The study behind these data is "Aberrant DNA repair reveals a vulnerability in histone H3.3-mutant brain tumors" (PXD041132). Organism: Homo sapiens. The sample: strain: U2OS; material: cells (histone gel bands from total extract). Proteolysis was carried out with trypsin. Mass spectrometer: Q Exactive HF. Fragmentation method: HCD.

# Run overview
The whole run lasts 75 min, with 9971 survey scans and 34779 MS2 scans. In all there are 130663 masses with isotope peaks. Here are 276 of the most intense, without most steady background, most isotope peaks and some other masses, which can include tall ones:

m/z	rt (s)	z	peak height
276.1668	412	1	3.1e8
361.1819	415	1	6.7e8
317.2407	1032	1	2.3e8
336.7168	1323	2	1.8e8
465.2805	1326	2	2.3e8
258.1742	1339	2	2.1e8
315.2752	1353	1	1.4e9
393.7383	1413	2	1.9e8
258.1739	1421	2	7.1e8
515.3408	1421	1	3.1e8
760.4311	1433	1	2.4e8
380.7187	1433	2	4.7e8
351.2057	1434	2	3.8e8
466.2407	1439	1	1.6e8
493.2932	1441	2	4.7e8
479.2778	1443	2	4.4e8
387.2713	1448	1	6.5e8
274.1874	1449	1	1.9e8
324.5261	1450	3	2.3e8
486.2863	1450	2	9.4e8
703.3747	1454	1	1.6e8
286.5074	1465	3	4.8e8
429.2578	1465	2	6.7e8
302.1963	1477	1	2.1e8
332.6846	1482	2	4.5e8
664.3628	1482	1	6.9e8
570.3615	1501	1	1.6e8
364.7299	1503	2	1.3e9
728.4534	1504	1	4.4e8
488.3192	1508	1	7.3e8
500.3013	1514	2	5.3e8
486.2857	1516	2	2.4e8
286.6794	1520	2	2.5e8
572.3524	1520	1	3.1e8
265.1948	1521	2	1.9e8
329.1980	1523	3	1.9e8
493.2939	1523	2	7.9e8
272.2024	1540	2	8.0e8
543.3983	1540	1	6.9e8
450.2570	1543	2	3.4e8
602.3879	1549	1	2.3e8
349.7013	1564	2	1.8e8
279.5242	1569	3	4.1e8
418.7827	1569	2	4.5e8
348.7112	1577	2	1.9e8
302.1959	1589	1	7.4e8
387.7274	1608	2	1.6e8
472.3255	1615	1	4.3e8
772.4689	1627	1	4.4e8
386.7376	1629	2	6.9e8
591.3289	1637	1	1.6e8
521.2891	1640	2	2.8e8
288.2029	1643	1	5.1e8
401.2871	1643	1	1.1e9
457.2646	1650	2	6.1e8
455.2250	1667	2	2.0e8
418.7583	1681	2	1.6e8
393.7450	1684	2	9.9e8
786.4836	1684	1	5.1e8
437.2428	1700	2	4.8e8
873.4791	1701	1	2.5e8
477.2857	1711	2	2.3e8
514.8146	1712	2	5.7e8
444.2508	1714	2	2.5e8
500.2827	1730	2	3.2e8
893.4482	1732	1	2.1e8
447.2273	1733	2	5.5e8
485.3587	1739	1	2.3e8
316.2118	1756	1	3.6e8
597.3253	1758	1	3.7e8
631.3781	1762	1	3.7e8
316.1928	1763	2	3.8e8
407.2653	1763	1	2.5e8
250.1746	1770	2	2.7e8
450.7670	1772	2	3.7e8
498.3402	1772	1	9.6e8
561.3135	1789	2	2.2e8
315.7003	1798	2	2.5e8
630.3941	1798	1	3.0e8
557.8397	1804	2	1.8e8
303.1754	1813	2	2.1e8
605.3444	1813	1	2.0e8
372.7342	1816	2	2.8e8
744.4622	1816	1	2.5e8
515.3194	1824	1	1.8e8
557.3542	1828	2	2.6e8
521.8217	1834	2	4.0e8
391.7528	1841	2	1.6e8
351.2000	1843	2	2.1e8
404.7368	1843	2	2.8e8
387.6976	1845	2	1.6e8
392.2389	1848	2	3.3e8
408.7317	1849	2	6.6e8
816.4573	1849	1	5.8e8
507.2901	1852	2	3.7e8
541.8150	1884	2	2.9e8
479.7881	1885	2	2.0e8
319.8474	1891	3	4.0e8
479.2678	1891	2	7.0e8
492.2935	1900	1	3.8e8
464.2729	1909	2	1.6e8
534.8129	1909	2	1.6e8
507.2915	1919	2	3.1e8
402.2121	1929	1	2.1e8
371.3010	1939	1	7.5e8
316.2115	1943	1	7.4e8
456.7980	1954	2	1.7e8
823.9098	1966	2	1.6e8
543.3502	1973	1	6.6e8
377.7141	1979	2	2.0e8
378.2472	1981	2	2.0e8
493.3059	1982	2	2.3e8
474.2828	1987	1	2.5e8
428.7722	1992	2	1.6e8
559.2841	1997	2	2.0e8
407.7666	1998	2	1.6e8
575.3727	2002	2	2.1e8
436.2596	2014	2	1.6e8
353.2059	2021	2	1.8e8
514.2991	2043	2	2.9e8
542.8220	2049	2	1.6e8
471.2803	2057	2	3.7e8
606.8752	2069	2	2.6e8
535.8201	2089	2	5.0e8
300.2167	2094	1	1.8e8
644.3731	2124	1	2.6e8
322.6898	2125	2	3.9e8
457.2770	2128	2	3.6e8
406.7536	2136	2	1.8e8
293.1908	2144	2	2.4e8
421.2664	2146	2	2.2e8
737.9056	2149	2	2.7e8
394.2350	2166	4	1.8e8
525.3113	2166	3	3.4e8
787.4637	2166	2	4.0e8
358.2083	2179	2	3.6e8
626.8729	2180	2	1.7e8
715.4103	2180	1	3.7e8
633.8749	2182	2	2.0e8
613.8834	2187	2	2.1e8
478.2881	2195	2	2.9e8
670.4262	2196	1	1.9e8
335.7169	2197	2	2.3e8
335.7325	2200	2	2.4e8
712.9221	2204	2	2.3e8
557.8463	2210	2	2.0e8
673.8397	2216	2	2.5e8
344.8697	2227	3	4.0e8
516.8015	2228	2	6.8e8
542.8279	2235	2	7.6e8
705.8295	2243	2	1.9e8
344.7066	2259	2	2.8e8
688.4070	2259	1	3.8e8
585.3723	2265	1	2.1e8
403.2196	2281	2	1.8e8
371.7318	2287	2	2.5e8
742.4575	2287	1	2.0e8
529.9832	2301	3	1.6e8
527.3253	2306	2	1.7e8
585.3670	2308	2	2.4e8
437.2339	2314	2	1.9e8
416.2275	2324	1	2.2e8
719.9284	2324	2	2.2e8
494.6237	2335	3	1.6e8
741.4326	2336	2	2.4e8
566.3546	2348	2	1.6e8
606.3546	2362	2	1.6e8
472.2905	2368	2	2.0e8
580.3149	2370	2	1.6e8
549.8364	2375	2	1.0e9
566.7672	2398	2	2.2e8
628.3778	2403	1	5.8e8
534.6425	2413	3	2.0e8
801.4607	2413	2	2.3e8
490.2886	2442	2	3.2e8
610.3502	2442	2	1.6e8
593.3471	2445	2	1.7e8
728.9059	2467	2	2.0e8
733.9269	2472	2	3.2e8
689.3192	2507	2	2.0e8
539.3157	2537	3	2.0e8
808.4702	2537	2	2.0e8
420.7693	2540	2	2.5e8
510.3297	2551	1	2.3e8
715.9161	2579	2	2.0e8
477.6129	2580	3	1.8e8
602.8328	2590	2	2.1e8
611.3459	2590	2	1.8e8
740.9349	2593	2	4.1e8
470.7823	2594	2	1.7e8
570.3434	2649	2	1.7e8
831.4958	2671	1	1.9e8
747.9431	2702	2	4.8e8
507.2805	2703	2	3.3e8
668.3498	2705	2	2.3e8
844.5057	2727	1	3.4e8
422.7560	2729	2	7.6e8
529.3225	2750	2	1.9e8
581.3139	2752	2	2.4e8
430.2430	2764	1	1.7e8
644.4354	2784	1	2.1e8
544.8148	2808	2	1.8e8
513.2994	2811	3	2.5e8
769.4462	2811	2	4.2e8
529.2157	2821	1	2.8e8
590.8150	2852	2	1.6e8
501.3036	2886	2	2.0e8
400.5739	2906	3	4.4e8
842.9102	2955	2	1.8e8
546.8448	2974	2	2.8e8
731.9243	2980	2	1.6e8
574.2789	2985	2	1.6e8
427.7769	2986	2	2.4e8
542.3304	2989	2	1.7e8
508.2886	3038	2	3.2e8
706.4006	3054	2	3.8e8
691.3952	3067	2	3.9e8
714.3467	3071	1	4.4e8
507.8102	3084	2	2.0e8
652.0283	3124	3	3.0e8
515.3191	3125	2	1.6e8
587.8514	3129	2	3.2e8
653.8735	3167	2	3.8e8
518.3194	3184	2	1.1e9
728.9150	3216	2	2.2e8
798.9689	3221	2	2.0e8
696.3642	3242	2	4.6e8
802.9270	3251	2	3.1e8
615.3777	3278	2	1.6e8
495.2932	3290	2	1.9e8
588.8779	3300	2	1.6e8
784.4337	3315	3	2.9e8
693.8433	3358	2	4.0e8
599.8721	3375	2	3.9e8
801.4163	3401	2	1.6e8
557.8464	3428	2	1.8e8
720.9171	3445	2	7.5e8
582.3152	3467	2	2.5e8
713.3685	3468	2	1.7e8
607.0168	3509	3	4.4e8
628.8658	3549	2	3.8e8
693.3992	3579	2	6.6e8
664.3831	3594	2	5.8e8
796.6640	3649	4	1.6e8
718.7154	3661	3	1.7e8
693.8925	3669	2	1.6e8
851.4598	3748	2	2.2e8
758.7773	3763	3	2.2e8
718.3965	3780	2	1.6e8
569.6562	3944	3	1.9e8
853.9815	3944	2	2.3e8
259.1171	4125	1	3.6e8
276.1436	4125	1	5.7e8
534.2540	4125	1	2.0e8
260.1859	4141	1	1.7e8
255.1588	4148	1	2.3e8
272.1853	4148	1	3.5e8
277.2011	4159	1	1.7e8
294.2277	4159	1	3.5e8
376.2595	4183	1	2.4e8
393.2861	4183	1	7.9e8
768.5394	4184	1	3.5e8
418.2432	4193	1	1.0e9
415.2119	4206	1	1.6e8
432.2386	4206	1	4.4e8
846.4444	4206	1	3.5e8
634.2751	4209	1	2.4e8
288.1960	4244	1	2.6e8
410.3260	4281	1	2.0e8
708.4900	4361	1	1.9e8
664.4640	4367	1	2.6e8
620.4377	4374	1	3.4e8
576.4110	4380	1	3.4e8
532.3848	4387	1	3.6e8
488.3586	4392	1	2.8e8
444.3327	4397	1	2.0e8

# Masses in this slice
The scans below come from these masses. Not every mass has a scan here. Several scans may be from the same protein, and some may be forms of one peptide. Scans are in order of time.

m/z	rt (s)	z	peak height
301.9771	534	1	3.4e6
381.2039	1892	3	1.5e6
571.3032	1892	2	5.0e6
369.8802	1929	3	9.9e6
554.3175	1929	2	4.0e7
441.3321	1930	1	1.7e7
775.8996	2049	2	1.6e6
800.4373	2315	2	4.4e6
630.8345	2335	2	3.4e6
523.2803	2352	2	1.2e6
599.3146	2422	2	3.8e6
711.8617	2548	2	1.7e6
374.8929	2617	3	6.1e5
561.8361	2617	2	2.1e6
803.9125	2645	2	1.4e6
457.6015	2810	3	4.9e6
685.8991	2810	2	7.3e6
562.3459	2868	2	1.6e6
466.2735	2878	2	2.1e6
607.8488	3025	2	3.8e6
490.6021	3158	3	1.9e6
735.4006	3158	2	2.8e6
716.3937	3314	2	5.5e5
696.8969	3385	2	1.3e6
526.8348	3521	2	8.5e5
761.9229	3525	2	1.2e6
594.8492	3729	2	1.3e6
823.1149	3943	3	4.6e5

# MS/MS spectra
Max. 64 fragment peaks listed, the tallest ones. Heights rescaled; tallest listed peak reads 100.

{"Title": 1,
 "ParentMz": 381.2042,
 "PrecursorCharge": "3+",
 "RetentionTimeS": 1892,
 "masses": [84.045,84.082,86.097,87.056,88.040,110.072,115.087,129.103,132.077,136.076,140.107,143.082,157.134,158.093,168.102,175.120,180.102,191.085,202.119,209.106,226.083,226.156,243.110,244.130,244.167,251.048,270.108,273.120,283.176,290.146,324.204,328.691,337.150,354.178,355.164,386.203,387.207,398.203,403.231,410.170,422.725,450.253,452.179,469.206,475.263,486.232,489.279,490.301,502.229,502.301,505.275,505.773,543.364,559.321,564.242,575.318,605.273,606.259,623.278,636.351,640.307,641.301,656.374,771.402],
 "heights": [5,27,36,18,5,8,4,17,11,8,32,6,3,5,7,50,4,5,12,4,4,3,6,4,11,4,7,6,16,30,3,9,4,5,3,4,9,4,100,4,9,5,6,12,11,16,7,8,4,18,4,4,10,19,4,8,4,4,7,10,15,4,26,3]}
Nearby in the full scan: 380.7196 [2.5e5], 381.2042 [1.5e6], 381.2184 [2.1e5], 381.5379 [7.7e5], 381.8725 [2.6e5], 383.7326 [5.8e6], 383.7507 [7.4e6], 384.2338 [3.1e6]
Call: NQKDPGVLDR
Chance of being right: 99%
From: Protein S100-A11 (S100A11, P31949)
Peak identities:
  403.231 y3
  175.120 y1
  86.097 immonium L/I
  290.146 y2
  84.082 immonium K-NH3
  656.374 y6
  559.321 y5
  502.301 y4
  87.056 a1
  486.232 b4
  640.307 b6
  202.119 y3 2+
  469.206 b4-NH3
  328.691 y6 2+
  270.108 int(DPG)
  623.278 b6-NH3
  243.110 b2
  273.120 y2-NH3
  158.093 y1-NH3
  354.178 b3-NH3
  450.253 y8 2+
  84.045 immonium Q-NH3
  88.040 immonium D
  505.773 y9-NH3 2+
  398.203 int(KDPG)
  386.203 y7 2+
  226.083 b2-NH3
  244.130 int(KD)
  505.275 y9-H2O 2+
  771.402 y7

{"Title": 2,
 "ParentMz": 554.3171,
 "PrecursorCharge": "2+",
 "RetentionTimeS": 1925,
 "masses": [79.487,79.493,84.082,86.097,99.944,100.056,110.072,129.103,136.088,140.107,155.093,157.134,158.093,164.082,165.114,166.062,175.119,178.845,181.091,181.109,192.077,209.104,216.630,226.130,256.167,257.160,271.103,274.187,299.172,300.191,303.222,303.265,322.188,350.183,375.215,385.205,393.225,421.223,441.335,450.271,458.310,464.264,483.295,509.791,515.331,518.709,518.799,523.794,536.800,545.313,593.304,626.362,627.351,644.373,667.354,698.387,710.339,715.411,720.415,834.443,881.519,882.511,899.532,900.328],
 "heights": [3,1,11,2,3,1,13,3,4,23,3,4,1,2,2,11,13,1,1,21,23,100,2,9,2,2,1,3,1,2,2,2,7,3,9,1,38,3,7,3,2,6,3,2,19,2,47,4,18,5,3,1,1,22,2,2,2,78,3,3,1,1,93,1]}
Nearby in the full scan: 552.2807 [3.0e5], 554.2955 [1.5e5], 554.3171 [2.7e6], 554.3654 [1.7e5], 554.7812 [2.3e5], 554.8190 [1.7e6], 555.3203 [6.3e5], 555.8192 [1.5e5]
Call: AHK(+56.03)AEGK(+56.03)VR
Chance of being right: 90%
From: Peroxiredoxin-5, mitochondrial (PRDX5, P30044)
Peak identities:
  209.104 b2
  899.532 y7
  715.411 y6
  518.799 y8 2+
  393.225 b3
  644.373 y5
  181.109 a2
  515.331 y4
  110.072 immonium H
  175.119 y1
  375.215 b3-H2O
  322.188 int(HK(+56.03))
  464.264 b4
  545.313 prec-H2O 2+
  450.271 y7 2+
  593.304 b5
  834.443 b7
  274.187 y2
  256.167 int(K(+56.03)A)
  698.387 y6-NH3
  509.791 y8-H2O 2+
  257.160 y2-NH3
  458.310 y3
  626.362 y5-H2O
  882.511 y7-NH3
  158.093 y1-NH3
  881.519 y7-H2O
  627.351 y5-NH3

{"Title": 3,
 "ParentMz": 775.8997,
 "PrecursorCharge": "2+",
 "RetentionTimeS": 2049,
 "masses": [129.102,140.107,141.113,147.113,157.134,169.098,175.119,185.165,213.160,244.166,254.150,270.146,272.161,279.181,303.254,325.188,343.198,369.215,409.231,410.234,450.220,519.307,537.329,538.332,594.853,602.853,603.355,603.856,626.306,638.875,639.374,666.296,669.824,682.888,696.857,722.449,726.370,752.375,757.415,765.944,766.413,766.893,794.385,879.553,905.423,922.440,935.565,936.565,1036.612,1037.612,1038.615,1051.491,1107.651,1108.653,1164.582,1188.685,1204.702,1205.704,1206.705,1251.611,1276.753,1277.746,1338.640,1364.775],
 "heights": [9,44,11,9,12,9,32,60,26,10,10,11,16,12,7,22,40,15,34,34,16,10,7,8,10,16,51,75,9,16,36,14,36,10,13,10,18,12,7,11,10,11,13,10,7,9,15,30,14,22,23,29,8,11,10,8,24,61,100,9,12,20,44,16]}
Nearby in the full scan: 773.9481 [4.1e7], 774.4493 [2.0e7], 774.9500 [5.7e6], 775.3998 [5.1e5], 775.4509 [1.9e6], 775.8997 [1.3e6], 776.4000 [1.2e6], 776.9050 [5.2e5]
Call: VISSIEQKTDTSDK
Chance of being right: 99%
From: 14-3-3 protein theta (YWHAQ, P27348)
Peak identities:
  185.165 a2
  1338.640 y12
  669.824 y12 2+
  1051.491 y9
  213.160 b2
  726.370 y13 2+
  450.220 y4
  369.215 b4-H2O
  666.296 y6
  794.385 y7
  766.893 prec-H2O 2+
  1164.582 y10
  922.440 y8
  1251.611 y11
  129.102 y1-H2O
  626.306 y11 2+
  147.113 y1
  905.423 y8-NH3
  757.415 b7

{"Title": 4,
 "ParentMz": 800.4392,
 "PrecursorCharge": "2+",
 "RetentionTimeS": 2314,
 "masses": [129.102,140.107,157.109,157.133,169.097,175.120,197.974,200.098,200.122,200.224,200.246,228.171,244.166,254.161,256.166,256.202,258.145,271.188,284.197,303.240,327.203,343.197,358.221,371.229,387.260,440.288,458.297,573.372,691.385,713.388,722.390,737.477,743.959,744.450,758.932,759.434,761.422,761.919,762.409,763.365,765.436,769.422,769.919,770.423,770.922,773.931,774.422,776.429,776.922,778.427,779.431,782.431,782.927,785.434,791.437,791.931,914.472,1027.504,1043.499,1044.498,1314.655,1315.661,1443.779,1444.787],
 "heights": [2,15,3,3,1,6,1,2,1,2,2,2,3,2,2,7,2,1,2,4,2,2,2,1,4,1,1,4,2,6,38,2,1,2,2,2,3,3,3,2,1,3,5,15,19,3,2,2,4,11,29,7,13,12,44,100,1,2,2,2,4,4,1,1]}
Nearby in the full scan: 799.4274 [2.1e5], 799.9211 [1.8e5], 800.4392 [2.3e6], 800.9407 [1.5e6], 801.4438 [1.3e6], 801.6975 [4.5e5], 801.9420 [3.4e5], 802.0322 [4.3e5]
Call: no reliable match

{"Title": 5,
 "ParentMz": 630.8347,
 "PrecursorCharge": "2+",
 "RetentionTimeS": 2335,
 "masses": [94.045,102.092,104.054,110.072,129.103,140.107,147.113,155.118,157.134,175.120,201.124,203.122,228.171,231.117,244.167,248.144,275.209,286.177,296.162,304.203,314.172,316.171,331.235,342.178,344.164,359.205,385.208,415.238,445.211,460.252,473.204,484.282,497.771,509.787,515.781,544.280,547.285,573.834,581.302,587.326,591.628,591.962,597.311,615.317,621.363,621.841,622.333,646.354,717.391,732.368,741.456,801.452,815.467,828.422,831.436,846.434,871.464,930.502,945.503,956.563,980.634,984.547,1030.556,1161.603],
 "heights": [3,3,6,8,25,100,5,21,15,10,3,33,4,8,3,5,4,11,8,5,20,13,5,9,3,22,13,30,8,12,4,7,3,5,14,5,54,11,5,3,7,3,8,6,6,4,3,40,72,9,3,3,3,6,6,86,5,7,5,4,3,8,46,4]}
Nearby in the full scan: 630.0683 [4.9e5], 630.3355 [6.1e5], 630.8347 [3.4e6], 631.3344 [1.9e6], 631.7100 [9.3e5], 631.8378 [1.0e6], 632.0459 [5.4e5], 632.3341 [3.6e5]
Call: VMK(+56.03)EAVSTPSR
Chance of being right: 90%
From: Coiled-coil domain-containing protein 50 (CCDC50, Q8IVM0)
Peak identities:
  846.434 y8
  717.391 y7
  547.285 y5
  1030.556 y9
  646.354 y6
  203.122 a2
  415.238 b3
  359.205 y3
  314.172 int(K(+56.03)E)
  515.781 y9 2+
  316.171 int(MK(+56.03))
  385.208 int(K(+56.03)EA)
  460.252 y4
  286.177 int(K(+56.03)E-CO)
  175.120 y1
  342.178 y3-NH3
  296.162 int(K(+56.03)E-H2O)
  231.117 b2
  445.211 int(MK(+56.03)E)
  597.311 b5-H2O
  828.422 y8-H2O
  104.054 immonium M
  615.317 b5
  544.280 b4
  581.302 y10 2+
  1161.603 y10
  587.326 a5

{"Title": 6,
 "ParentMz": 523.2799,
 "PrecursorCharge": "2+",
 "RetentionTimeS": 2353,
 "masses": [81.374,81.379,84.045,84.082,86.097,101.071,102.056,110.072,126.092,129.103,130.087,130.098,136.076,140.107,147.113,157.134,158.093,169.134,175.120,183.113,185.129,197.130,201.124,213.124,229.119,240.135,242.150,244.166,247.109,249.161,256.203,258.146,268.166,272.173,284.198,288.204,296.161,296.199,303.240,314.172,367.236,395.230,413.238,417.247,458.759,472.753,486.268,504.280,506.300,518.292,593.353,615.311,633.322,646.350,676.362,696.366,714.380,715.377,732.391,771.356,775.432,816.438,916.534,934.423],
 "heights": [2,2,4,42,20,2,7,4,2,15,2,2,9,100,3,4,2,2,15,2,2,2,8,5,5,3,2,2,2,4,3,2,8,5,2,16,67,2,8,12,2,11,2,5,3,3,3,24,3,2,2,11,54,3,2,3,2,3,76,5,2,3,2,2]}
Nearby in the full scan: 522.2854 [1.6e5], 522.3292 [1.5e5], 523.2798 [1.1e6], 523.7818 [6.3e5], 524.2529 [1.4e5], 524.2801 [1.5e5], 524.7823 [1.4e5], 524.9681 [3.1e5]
Call: EK(+56.03)VESELR
Chance of being right: 90%
From: 14-3-3 protein theta (YWHAQ, P27348)
Peak identities:
  732.391 y6
  296.161 b2-H2O
  633.322 y5
  504.280 y4
  86.097 immonium L/I
  288.204 y2
  175.120 y1
  314.172 b2
  395.230 b3-H2O
  615.311 y5-H2O
  201.124 int(VE-CO)
  102.056 a1
  229.119 int(VE)
  417.247 y3
  84.045 immonium E-H2O
  256.203 int(K(+56.03)V-CO)
  486.268 y4-H2O
  458.759 y7 2+
  413.238 b3
  158.093 y1-NH3
  714.380 y6-H2O
  284.198 int(K(+56.03)V)

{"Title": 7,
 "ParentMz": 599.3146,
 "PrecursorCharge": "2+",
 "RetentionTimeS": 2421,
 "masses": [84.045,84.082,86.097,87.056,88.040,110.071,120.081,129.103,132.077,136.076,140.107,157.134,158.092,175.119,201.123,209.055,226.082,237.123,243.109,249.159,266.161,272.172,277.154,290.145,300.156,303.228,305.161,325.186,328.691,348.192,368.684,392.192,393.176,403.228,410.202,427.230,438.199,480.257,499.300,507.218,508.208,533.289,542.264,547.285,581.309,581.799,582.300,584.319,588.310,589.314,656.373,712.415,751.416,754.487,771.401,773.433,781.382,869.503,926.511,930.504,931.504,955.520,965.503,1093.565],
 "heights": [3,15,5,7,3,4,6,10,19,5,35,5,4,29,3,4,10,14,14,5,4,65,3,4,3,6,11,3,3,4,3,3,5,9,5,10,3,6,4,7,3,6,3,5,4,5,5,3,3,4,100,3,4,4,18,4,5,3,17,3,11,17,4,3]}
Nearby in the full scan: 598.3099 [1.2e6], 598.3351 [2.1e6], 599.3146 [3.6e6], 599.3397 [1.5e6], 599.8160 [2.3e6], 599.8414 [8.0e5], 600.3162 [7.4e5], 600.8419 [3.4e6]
Relative to scan 1, this peptide measures about 56.02 Da heavier. Shared peaks include that scan's b2, y1, y2, y3, y6, y6 2+ and y7.
Call: NQK(+56.03)DPGVLDR
Chance of being right: 90%
From: Protein S100-A11 (S100A11, P31949)
Peak identities:
  656.373 y6
  175.119 y1
  771.401 y7
  955.520 y8
  243.109 b2
  427.230 b3
  226.082 b2-NH3
  403.228 y3
  87.056 a1
  533.289 y9-H2O 2+
  410.202 b3-NH3
  86.097 immonium L/I
  158.092 y1-NH3
  290.145 y2
  84.045 immonium Q-NH3
  300.156 int(K(+56.03)D)
  328.691 y6 2+
  88.040 immonium D

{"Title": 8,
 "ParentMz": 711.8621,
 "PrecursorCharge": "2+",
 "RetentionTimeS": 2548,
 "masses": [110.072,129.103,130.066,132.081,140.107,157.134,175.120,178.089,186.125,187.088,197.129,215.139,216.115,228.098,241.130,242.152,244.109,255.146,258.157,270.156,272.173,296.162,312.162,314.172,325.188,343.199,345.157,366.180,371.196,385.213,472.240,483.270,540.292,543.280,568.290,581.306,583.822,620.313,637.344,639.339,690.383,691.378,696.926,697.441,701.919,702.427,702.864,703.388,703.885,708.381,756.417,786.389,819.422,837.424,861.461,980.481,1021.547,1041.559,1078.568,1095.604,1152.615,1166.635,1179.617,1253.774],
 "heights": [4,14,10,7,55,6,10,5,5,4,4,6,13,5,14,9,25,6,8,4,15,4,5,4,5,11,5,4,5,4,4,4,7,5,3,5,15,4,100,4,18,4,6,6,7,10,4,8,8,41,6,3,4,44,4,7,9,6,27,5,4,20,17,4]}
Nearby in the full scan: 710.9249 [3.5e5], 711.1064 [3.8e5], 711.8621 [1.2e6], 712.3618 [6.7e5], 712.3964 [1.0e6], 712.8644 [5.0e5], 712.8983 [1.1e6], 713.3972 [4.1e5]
Call: GWTGK(+56.03)EAPGPNPR
Chance of being right: 90%
From: MTOR-associated protein MEAK7 (MEAK7, Q6P9B6)
Peak identities:
  637.344 y6
  837.424 y8
  708.381 y7
  1078.568 y10
  244.109 b2
  1179.617 y11
  272.173 y2
  216.115 a2
  343.199 int(TGK(+56.03))
  175.120 y1
  1021.547 y9
  242.152 int(GK(+56.03))
  540.292 y5
  255.146 y2-NH3
  371.196 int(GK(+56.03)E)
  345.157 b3
  581.306 y11-H2O 2+
  325.188 int(TGK(+56.03)-H2O)
  702.864 prec-H2O 2+
  620.313 y6-NH3
  314.172 int(K(+56.03)E)
  296.162 int(K(+56.03)E-H2O)
  483.270 y4
  472.240 int(TGK(+56.03)E)
  385.213 int(K(+56.03)EA)
  366.180 int(PGPN)
  568.290 b5-H2O

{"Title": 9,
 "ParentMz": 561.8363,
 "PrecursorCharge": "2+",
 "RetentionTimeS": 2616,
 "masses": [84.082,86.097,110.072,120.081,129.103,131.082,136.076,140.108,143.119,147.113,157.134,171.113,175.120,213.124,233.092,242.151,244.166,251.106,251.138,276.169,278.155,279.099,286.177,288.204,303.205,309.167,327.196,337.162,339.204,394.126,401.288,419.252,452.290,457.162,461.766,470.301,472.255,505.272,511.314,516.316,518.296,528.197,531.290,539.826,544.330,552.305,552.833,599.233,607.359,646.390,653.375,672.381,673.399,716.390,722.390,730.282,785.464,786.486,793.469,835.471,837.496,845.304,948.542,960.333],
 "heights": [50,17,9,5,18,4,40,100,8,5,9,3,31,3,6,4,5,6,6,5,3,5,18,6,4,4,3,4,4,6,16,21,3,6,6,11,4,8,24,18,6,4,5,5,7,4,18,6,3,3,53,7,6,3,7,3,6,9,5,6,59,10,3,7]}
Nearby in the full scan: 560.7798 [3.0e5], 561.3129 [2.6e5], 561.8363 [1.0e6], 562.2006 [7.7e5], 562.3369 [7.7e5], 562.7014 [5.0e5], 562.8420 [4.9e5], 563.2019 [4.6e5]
Call: TK(+56.03)K(+56.03)HDLLR
Chance of being right: 90%
From: Transcriptional adapter 3 (TADA3, O75528)
Peak identities:
  837.496 y6
  653.375 y5
  175.120 y1
  511.314 y7 2+
  419.252 y6 2+
  286.177 b2
  552.833 prec-H2O 2+
  516.316 y4
  86.097 immonium L/I
  401.288 y3
  470.301 b3
  110.072 immonium H
  722.390 b5
  288.204 y2
  835.471 b6
  452.290 b3-H2O
  607.359 b4

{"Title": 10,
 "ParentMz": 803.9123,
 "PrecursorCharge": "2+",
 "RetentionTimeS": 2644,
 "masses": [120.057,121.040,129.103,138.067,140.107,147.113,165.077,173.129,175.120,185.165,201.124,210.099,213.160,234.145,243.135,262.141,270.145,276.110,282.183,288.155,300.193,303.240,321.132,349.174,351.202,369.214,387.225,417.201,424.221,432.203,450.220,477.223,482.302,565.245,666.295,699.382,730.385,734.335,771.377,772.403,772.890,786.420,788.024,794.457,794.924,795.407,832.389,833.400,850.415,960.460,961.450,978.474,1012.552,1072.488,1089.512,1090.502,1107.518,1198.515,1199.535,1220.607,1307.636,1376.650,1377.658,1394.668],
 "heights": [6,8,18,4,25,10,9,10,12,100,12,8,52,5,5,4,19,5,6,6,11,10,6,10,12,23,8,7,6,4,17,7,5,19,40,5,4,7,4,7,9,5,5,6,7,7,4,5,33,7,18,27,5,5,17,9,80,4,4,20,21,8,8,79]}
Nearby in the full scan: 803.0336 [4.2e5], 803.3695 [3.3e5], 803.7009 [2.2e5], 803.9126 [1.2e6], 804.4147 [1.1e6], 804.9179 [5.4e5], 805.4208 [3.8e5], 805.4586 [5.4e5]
Compared with scan 3, the neutral mass is about 56.03 Da heavier. Shared peaks include scan 3's b2, y1, y4 and y6. Shifted by that mass: that scan's y7 to 850.415, y8 to 978.474, y9 to 1107.518, y10 to 1220.607, y11 to 1307.636.
Call: VISSIEQK(+56.03)TDTSDK
Chance of being right: 90%
From: 14-3-3 protein theta (YWHAQ, P27348)
Peak identities:
  185.165 a2
  1107.518 y9
  1394.668 y12
  213.160 b2
  666.295 y6
  850.415 y7
  978.474 y8
  369.214 b4-H2O
  1307.636 y11
  1220.607 y10
  270.145 int(ISS-H2O)
  565.245 y5
  129.103 y1-H2O
  961.450 y8-NH3
  450.220 y4
  1089.512 y9-H2O
  201.124 int(IS)
  300.193 b3
  173.129 int(IS-CO)
  349.174 y3
  147.113 y1
  1090.502 y9-NH3
  387.225 b4
  1377.658 y12-H2O iso1
  1376.650 y12-H2O
  960.460 y8-H2O
  795.407 prec-NH3 2+
  417.201 y7-NH3 2+
  282.183 b3-H2O
  288.155 int(ISS)
  482.302 b5-H2O
  243.135 int(IE)
  262.141 y2

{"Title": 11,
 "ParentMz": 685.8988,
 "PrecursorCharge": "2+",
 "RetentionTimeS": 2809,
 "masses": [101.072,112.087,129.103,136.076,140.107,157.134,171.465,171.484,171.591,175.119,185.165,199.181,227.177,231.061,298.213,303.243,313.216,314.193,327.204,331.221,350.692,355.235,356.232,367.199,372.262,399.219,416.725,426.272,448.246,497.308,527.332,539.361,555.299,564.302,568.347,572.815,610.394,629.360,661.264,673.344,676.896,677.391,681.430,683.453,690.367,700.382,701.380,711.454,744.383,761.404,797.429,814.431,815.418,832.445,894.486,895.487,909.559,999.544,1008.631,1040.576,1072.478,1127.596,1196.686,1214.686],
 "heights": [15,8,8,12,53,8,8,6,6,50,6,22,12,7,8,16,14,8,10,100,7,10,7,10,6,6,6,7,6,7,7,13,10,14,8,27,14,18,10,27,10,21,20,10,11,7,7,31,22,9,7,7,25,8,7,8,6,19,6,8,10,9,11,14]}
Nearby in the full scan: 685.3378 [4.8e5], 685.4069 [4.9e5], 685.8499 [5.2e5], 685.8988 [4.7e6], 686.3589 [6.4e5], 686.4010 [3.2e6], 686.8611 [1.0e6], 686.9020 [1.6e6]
Call: ILQK(+56.03)AAPFDRR
Chance of being right: 90%
From: DNA damage-binding protein 2 (DDB2, Q92466)
Peak identities:
  331.221 y2
  175.119 y1
  572.815 y9 2+
  673.344 y5-NH3
  815.418 y7-NH3
  744.383 y6-NH3
  199.181 a2
  677.391 prec-NH3 2+
  681.430 b6
  999.544 y8-NH3
  629.360 y10 2+
  101.072 immonium Q
  610.394 b5
  564.302 y9-NH3 2+
  539.361 b4
  227.177 b2
  1196.686 b10
  690.367 y5
  355.235 b3
  676.896 prec-H2O 2+
  327.204 int(K(+56.03)AA)
  1127.596 y9-NH3
  761.404 y6
  112.087 immonium R-NH3
  832.445 y7
  1040.576 b9
  314.193 y2-NH3
  497.308 int(LQK(+56.03)A)
  426.272 int(LQK(+56.03))
  814.431 y7-H2O
  416.725 y7 2+

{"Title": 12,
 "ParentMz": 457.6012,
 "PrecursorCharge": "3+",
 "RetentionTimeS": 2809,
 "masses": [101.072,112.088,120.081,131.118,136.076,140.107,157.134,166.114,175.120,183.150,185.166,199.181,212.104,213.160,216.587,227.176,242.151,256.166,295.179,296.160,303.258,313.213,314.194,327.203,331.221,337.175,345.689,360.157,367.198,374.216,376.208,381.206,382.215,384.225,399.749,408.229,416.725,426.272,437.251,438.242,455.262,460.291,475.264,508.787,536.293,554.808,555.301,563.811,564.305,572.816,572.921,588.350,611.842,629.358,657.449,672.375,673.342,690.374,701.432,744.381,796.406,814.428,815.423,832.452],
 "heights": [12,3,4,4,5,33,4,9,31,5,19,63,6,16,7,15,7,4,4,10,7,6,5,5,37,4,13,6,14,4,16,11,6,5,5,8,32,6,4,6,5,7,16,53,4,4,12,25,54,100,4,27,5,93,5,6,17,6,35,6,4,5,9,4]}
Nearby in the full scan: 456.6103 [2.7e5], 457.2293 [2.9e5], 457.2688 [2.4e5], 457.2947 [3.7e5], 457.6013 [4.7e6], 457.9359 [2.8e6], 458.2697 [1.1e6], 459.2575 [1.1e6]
The same neutral mass as scan 11, in a different charge state and at about the same time. The peaks in common include that scan's b2, y1, y2, y5, y7, y7 2+, y9 2+ and y10 2+.
Call: ILQK(+56.03)AAPFDRR
Chance of being right: 90%
From: DNA damage-binding protein 2 (DDB2, Q92466)
Peak identities:
  572.816 y9 2+
  629.358 y10 2+
  199.181 a2
  564.305 y9-NH3 2+
  508.787 y8 2+
  331.221 y2
  416.725 y7 2+
  175.120 y1
  563.811 y9-H2O 2+
  673.342 y5-NH3
  227.176 b2
  345.689 y5 2+
  101.072 immonium Q
  381.206 y6 2+
  815.423 y7-NH3
  166.114 y2 2+
  242.151 int(LQ)
  744.381 y6-NH3
  690.374 y5
  360.157 int(PFD)
  382.215 y9 3+
  313.213 y2-H2O
  426.272 int(LQK(+56.03))
  314.194 y2-NH3
  327.203 int(K(+56.03)AA)
  814.428 y7-H2O
  384.225 int(QK(+56.03)A)
  455.262 int(QK(+56.03)AA)
  256.166 int(K(+56.03)A)
  832.452 y7
  337.175 y5-NH3 2+
  120.081 immonium F
  112.088 immonium R-NH3

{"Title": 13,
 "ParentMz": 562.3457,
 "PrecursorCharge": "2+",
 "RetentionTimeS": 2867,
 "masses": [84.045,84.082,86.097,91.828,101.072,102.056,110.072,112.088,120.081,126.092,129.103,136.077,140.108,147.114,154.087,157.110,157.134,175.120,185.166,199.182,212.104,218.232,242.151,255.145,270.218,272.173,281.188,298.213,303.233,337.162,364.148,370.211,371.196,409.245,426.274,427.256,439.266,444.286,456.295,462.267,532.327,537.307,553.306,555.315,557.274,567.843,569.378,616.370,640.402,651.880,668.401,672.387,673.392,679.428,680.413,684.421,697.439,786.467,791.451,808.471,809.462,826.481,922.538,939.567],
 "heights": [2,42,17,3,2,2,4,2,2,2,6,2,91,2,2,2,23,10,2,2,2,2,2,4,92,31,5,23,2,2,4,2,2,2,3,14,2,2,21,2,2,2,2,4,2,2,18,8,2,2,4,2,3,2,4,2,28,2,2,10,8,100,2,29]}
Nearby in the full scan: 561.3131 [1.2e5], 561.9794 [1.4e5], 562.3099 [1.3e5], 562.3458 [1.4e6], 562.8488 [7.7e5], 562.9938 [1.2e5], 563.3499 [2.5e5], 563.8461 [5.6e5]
Call: K(+56.03)LEQLK(+56.03)PR
Chance of being right: 90%
From: Talin-1 (TLN1, Q9Y490) (or a close relative)
Peak identities:
  826.481 y6
  270.218 a2
  272.173 y2
  939.567 y7
  697.439 y5
  157.134 a1
  298.213 b2
  456.295 y3
  569.378 y4
  86.097 immonium L/I
  427.256 b3
  808.471 y6-H2O
  175.120 y1
  809.462 y6-NH3
  281.188 b2-NH3
  255.145 y2-NH3
  680.413 y5-NH3
  668.401 b5
  555.315 b4
  426.274 int(QLK(+56.03))
  84.045 immonium E-H2O
  537.307 b4-H2O
  112.088 immonium R-NH3
  922.538 y7-NH3
  409.245 b3-H2O
  371.196 int(LEQ)
  102.056 immonium E
  101.072 immonium Q
  439.266 y3-NH3
  242.151 int(QL)
  157.110 y1-H2O
  640.402 a5

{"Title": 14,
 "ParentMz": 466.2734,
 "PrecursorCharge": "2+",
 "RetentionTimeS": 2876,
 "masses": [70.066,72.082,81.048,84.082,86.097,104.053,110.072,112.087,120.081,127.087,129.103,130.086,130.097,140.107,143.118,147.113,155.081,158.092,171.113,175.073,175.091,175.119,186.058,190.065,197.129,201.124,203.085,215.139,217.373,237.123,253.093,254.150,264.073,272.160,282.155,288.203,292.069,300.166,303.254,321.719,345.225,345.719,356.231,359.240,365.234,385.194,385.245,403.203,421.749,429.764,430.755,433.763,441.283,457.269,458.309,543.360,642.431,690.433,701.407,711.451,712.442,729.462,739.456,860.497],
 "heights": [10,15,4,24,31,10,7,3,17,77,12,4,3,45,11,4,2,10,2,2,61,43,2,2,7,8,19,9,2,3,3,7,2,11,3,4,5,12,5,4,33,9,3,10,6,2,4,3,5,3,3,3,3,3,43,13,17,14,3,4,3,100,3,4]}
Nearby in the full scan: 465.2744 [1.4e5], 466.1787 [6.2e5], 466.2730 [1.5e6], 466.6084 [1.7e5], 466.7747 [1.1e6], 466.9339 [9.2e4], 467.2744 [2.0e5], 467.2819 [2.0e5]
Call: AMSK(+56.03)LGLR
Chance of being right: 90%
From: Nascent polypeptide-associated complex subunit alpha (NACA, Q13765) (or a close relative)
Peak identities:
  729.462 y6
  175.091 a2
  458.309 y4
  175.119 y1
  345.225 y3
  86.097 immonium L/I
  203.085 b2
  642.431 y5
  272.160 int(SK(+56.03))
  143.118 int(LG-CO)
  104.053 immonium M
  158.092 y1-NH3
  254.150 int(SK(+56.03)-H2O)
  365.234 y6 2+
  421.749 y7-H2O 2+
  321.719 y5 2+
  288.203 y2
  385.245 int(SK(+56.03)L)
  711.451 y6-H2O
  860.497 y7
  430.755 y7 2+
  712.442 y6-NH3
  441.283 y4-NH3
  356.231 y6-H2O 2+
  112.087 immonium R-NH3
  403.203 int(MSK(+56.03))
  457.269 prec-H2O 2+
  171.113 int(LG)

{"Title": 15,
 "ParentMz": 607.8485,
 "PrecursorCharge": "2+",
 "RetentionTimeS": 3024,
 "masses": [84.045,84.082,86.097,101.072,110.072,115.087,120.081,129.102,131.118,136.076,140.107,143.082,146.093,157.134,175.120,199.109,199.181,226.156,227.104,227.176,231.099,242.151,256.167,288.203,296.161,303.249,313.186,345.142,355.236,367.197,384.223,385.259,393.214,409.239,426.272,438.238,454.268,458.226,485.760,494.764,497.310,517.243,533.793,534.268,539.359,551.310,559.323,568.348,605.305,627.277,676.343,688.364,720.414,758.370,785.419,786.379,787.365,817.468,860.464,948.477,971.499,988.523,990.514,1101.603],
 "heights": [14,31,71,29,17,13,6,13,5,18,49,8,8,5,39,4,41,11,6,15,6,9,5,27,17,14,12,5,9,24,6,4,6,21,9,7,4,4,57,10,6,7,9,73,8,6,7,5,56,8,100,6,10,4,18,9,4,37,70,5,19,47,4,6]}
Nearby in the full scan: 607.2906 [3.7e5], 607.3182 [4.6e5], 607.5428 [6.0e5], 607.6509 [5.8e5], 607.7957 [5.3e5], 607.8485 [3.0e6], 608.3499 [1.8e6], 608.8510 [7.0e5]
Compared with scan 12, this peptide measures about 156.10 Da lighter. The peaks in common include scan 12's b2 and y1. Shifted by that mass, divided by the ion's charge: that scan's y5 to 534.268 (y4 here), y7 to 676.343 (y6 here), y9 2+ to 494.764 (y8 2+ here), y10 2+ to 551.310 (y9 2+ here).
Call: ILQK(+56.03)AAPFDR
Chance of being right: 90%
From: DNA damage-binding protein 2 (DDB2, Q92466)
Peak identities:
  676.343 y6
  534.268 y4
  86.097 immonium L/I
  860.464 y7
  485.760 y8-H2O 2+
  605.305 y5
  988.523 y8
  199.181 a2
  175.120 y1
  101.072 immonium Q
  971.499 y8-NH3
  227.176 b2
  84.045 immonium Q-NH3
  115.087 int(AA-CO)
  313.186 int(QK(+56.03))
  494.764 y8 2+
  242.151 int(LQ)
  355.236 b3
  426.272 int(LQK(+56.03))
  143.082 int(AA)
  539.359 b4
  517.243 y4-NH3
  1101.603 y9
  497.310 int(LQK(+56.03)A)
  120.081 immonium F
  551.310 y9 2+
  384.223 int(QK(+56.03)A)
  256.167 int(K(+56.03)A)

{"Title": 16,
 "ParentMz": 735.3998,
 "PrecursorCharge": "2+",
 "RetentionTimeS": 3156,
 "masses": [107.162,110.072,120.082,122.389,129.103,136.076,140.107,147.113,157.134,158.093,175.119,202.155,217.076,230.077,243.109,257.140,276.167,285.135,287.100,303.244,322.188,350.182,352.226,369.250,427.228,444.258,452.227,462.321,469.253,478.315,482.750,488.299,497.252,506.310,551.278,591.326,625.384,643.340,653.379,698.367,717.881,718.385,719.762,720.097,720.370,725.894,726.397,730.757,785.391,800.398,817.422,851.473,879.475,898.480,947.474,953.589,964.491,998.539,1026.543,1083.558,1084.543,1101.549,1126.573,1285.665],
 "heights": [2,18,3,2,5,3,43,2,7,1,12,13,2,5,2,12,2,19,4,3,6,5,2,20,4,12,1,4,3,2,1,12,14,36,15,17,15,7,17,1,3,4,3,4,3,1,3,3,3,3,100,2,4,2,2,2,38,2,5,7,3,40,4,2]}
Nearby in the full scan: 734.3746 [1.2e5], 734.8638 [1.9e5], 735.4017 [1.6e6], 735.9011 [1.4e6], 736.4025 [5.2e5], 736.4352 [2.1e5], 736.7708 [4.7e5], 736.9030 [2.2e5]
Call: K(+56.03)K(+56.03)HFPEFPATR
Chance of being right: 90%
From: Coiled-coil domain-containing protein 50 (CCDC50, Q8IVM0)
Peak identities:
  817.422 y7
  1101.549 y9
  964.491 y8
  506.310 b3
  369.250 b2
  285.135 int(HF)
  110.072 immonium H
  591.326 y5
  653.379 b4
  551.278 y9 2+
  625.384 a4
  444.258 y4
  175.119 y1
  257.140 int(HF-CO)
  488.299 b3-H2O
  643.340 y10 2+
  157.134 a1
  322.188 int(K(+56.03)H)
  1026.543 b7
  879.475 b6
  427.228 y4-NH3
  120.082 immonium F
  720.370 y6
  726.397 prec-H2O 2+
  800.398 y7-NH3
  352.226 b2-NH3
  1285.665 y10
  478.315 a3
  276.167 y2
  158.093 y1-NH3
  482.750 y8 2+

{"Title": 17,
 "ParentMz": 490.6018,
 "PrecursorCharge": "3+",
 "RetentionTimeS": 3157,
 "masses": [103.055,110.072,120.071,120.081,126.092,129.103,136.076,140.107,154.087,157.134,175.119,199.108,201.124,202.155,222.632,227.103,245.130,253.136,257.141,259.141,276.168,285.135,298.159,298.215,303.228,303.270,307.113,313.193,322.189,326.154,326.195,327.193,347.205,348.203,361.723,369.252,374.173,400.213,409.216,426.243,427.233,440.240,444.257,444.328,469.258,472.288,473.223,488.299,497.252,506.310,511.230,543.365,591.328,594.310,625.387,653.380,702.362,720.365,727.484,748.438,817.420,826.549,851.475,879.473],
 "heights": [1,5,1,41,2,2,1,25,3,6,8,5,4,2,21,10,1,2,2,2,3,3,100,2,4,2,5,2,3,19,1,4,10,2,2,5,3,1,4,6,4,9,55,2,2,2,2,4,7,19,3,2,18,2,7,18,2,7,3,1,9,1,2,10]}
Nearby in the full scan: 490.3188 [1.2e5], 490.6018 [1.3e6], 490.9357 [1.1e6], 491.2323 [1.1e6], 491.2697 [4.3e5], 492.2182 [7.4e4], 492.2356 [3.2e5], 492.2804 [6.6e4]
The same neutral mass as scan 16, at another charge and at about the same time. Recurring here: that scan's b4, b6, y1, y2, y4, y5, y6 and y7.
Call: K(+56.03)K(+56.03)HFPEFPATR
Chance of being right: 85%
Other possibilities: (+56.03)-KK(+56.03)HFPEFPATR 5%
The doubt is over which residue is modified.
From: Coiled-coil domain-containing protein 50 (CCDC50, Q8IVM0)
Peak identities (first sequence):
  444.257 y4
  120.081 immonium F
  222.632 y4 2+
  506.310 b3
  591.328 y5
  653.380 b4
  347.205 y3
  879.473 b6
  227.103 int(PE)
  440.240 b6 2+
  817.420 y7
  175.119 y1
  625.387 a4
  720.365 y6
  157.134 a1
  426.243 y4-H2O
  369.252 b2
  199.108 int(PE-CO)
  110.072 immonium H
  409.216 y7 2+
  488.299 b3-H2O
  427.233 y4-NH3
  327.193 b4 2+
  374.173 int(FPE)
  322.189 int(K(+56.03)H)
  276.168 y2
  511.230 int(HFPE)
  285.135 int(HF)
  257.141 int(HF-CO)
  702.362 y6-H2O
  469.258 int(K(+56.03)HF)
  259.141 y2-NH3
  851.475 a6
  245.130 int(FP)
  400.213 y7-H2O 2+

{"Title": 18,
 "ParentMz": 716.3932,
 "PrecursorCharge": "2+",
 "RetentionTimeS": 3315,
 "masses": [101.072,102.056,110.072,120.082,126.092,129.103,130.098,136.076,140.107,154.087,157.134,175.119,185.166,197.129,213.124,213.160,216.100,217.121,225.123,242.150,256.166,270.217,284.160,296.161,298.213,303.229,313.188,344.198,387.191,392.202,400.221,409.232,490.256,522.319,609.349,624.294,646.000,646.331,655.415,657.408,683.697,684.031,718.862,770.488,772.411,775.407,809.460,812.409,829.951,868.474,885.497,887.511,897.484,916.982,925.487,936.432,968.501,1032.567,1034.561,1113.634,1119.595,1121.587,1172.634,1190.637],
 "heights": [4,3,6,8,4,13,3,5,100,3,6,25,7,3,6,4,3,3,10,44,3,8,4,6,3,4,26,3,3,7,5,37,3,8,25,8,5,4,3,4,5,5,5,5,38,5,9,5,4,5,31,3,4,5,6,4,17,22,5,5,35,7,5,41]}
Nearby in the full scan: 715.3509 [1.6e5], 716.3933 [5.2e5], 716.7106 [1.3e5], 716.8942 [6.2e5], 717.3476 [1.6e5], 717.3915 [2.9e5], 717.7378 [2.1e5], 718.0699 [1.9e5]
Call: GK(+56.03)ASFLYSLPHR
Chance of being right: 90%
From: DNA damage-binding protein 2 (DDB2, Q92466)
Peak identities:
  242.150 b2
  1190.637 y10
  772.411 y6
  409.232 y3
  1119.595 y9
  885.497 y7
  313.188 b3
  609.349 y5
  175.119 y1
  1032.567 y8
  225.123 b2-NH3
  522.319 y4
  120.082 immonium F
  392.202 y3-NH3
  110.072 immonium H
  296.161 b3-NH3
  868.474 y7-NH3
  400.221 b4
  1172.634 y10-H2O
  136.076 immonium Y
  256.166 int(K(+56.03)A)

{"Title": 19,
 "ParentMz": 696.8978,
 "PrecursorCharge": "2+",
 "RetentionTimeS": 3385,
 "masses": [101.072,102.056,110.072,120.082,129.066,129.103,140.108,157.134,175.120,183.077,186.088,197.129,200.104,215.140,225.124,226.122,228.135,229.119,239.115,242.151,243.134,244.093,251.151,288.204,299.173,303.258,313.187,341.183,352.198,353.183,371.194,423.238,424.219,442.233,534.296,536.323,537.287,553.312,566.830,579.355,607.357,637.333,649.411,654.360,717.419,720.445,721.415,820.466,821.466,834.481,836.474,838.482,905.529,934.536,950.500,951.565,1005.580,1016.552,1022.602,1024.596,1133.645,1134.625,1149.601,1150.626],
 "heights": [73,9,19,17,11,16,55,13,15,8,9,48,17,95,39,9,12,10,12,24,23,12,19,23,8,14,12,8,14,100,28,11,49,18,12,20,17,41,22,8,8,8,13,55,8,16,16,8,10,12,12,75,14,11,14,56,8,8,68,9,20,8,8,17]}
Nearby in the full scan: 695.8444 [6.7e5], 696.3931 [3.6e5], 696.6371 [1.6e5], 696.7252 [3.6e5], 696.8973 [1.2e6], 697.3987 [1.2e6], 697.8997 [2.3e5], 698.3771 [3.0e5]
Call: ELQALK(+56.03)THLGQV
Chance of being right: 90%
From: Serine dehydratase-like (SDSL, Q96GA7)
Peak identities:
  353.183 b3-H2O
  215.140 a2
  838.482 y7
  101.072 immonium Q
  1022.602 y9
  951.565 y8
  654.360 y6
  424.219 b4-H2O
  553.312 y5
  225.124 b2-H2O
  371.194 b3
  242.151 int(LQ)
  243.134 b2
  566.830 y10-H2O 2+
  1133.645 y10-NH3
  536.323 int(LK(+56.03)TH)
  251.151 int(HL)
  110.072 immonium H
  442.233 b4
  200.104 int(QA)
  352.198 int(THL)
  239.115 int(TH)
  228.135 y2-H2O
  313.187 int(LQA)
  423.238 int(K(+56.03)TH)
  934.536 y8-NH3
  229.119 y2-NH3
  102.056 a1
  186.088 int(GQ)
  1005.580 y9-NH3
  637.333 y6-NH3
  299.173 int(LGQ)
  820.466 y7-H2O

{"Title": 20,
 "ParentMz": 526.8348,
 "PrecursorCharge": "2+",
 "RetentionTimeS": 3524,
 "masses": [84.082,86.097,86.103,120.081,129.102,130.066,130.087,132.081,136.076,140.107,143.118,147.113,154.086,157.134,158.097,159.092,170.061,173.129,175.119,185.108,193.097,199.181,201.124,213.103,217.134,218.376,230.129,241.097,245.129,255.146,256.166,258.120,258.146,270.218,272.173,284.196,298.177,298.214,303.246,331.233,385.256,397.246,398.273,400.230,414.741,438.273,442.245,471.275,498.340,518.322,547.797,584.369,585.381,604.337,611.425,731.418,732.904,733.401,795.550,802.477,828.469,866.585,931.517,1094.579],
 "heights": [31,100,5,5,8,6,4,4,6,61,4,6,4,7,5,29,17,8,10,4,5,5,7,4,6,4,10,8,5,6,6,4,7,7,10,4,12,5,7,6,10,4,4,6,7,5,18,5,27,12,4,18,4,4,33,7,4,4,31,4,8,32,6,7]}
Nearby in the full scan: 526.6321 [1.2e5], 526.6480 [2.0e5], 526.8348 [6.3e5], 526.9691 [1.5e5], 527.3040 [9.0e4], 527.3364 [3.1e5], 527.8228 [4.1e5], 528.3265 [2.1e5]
Call: WAK(+56.03)IILPR
Chance of being right: 90%
From: Isoamyl acetate-hydrolyzing esterase 1 homolog (IAH1, Q2TAA2)
Peak identities:
  86.097 immonium L/I
  611.425 y5
  866.585 y7
  795.550 y6
  159.092 immonium W
  498.340 y4
  442.245 b3
  518.322 prec-NH3 2+
  272.173 y2
  385.256 y3
  175.119 y1
  230.129 a2
  270.218 int(K(+56.03)I-CO)
  256.166 int(AK(+56.03))
  255.146 y2-NH3
  298.214 int(K(+56.03)I)
  258.120 b2
  398.273 y6 2+

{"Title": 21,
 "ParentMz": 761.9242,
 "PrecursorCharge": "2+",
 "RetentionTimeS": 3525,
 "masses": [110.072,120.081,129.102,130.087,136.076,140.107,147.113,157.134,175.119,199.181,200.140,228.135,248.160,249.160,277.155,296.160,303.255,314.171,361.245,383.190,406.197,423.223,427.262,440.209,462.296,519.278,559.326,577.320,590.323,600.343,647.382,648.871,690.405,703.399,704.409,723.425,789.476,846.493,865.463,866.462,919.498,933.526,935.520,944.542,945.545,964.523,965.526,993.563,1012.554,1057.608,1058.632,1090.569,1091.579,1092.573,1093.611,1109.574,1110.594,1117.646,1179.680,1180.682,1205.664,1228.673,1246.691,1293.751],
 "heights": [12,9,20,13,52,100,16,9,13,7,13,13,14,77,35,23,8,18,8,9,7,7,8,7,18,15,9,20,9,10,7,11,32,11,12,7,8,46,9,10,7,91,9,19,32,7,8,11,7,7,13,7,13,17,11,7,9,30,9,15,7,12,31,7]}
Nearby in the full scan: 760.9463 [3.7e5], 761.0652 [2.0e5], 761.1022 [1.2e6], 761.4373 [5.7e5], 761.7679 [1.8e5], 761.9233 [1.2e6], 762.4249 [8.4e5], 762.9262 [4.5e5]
Call: YLEK(+56.03)SGVLDTLTK
Chance of being right: 90%
From: c-Myc-binding protein (MYCBP, Q99417)
Peak identities:
  933.526 y9
  249.160 a2
  136.076 immonium Y
  846.493 y8
  277.155 b2
  690.405 y6
  1246.691 y11
  1117.646 y10
  296.160 int(EK(+56.03)-H2O)
  129.102 y1-H2O
  577.320 y5
  462.296 y4
  314.171 int(EK(+56.03))
  147.113 y1
  248.160 y2
  130.087 y1-NH3
  1228.673 y11-H2O
  559.326 y10 2+
  590.323 b4
  789.476 y7
  361.245 y3
  406.197 b3

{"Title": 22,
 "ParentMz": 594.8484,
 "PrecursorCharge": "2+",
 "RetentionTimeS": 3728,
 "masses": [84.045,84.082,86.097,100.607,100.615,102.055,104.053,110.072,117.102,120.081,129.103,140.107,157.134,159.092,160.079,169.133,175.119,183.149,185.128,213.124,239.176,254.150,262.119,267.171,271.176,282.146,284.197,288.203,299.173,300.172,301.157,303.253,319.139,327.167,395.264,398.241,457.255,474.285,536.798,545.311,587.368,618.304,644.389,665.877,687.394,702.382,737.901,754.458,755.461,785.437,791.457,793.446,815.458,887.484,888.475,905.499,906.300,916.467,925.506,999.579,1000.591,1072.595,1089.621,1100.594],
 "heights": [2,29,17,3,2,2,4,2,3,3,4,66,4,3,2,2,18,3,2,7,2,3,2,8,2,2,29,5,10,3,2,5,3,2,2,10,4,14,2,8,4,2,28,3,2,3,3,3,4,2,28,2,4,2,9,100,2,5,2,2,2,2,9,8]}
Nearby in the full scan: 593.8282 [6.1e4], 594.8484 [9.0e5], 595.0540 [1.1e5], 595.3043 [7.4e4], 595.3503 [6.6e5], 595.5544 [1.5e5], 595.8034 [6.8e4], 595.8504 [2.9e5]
Call: no reliable match

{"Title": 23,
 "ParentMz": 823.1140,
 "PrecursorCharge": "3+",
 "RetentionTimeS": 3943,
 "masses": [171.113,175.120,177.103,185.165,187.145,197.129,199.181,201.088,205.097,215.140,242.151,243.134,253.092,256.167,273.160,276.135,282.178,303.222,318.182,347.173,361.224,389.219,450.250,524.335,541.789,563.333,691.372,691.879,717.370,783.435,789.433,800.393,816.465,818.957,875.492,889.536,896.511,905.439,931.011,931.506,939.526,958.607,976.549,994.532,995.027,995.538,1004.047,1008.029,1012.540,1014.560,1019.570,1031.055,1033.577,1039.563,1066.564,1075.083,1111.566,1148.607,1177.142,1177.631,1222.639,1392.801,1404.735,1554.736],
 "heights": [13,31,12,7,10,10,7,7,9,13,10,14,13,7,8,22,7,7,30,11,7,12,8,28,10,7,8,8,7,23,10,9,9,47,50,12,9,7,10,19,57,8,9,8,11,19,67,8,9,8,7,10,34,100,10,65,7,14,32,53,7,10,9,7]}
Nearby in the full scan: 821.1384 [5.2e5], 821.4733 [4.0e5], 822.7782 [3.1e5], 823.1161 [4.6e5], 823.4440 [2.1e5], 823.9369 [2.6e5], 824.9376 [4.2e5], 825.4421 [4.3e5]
Call: IGFAAEQLAK(+56.03)WIADRTDVHIR picked at isotope +1
Chance of being right: 90%
From: Dolichyl-diphosphooligosaccharide--protein glycosyltransferase subunit TUSC3 (TUSC3, Q13454)
Peak identities:
  1039.563 y17 2+
  1004.047 y16 2+
  1075.083 y18 2+
  939.526 y15 2+
  875.492 y14 2+
  818.957 y13 2+
  1177.142 y20 2+
  175.120 y1
  318.182 b3
  524.335 y4
  783.435 y12 2+
  276.135 int(GFA)
  931.506 y15-NH3 2+ iso1
  995.538 y16-NH3 2+
  1148.607 y19 2+
  171.113 b2
  177.103 int(GF-CO)
  389.219 b4
  347.173 int(GFAA)
  1066.564 y18-NH3 2+
  242.151 int(QL)
  931.011 y15-NH3 2+
  1031.055 y17-NH3 2+
  541.789 y9 2+
  1012.540 b18-H2O 2+
  205.097 int(GF)
  896.511 y7
  691.879 y11 2+ iso1
  691.372 y11 2+
  256.167 int(AK(+56.03))
  361.224 a4
  201.088 int(AE)

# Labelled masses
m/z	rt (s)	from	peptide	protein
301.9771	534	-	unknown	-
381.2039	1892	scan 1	NQKDPGVLDR	S100A11
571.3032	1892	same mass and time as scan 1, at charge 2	NQKDPGVLDR	S100A11
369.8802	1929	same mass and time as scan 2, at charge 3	AHK(+56.03)AEGK(+56.03)VR	PRDX5
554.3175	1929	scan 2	AHK(+56.03)AEGK(+56.03)VR	PRDX5
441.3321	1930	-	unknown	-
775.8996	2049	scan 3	VISSIEQKTDTSDK	YWHAQ
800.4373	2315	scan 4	unknown	-
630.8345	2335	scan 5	VMK(+56.03)EAVSTPSR	CCDC50
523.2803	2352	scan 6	EK(+56.03)VESELR	YWHAQ
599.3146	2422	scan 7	NQK(+56.03)DPGVLDR	S100A11
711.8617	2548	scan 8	GWTGK(+56.03)EAPGPNPR	MEAK7
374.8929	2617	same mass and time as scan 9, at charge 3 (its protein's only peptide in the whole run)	TK(+56.03)K(+56.03)HDLLR	TADA3 (rests on one peptide)
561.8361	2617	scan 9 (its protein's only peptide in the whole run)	TK(+56.03)K(+56.03)HDLLR	TADA3 (rests on one peptide)
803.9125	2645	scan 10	VISSIEQK(+56.03)TDTSDK	YWHAQ
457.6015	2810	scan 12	ILQK(+56.03)AAPFDRR	DDB2
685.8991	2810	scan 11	ILQK(+56.03)AAPFDRR	DDB2
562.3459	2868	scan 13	K(+56.03)LEQLK(+56.03)PR	TLN1 (or a close relative)
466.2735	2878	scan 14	AMSK(+56.03)LGLR	NACA (or a close relative)
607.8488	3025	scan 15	ILQK(+56.03)AAPFDR	DDB2
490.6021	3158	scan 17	K(+56.03)K(+56.03)HFPEFPATR (site uncertain)	CCDC50
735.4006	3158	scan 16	K(+56.03)K(+56.03)HFPEFPATR	CCDC50
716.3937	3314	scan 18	GK(+56.03)ASFLYSLPHR	DDB2
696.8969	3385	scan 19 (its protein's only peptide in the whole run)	ELQALK(+56.03)THLGQV	SDSL (rests on one peptide)
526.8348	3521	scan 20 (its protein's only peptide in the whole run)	WAK(+56.03)IILPR	IAH1 (rests on one peptide)
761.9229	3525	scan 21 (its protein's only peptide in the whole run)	YLEK(+56.03)SGVLDTLTK	MYCBP (rests on one peptide)
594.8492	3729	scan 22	unknown	-
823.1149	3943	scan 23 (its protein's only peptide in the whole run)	IGFAAEQLAK(+56.03)WIADRTDVHIR picked at isotope +1	TUSC3 (rests on one peptide)

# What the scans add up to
- Scans 3, 6 and 10: 2 peptides of 14-3-3 protein theta (YWHAQ, P27348). These scans cover residues 61-74 and 84-91 of its 245 residues.
- Scans 5, 16 and 17: 2 peptides of Coiled-coil domain-containing protein 50 (CCDC50, Q8IVM0). These scans cover residues 128-138 and 155-165 of its 306 residues.
- Scans 11, 12, 15 and 18: 3 peptides of DNA damage-binding protein 2 (DDB2, Q92466). These scans cover residues 103-113 and 277-288 of its 427 residues.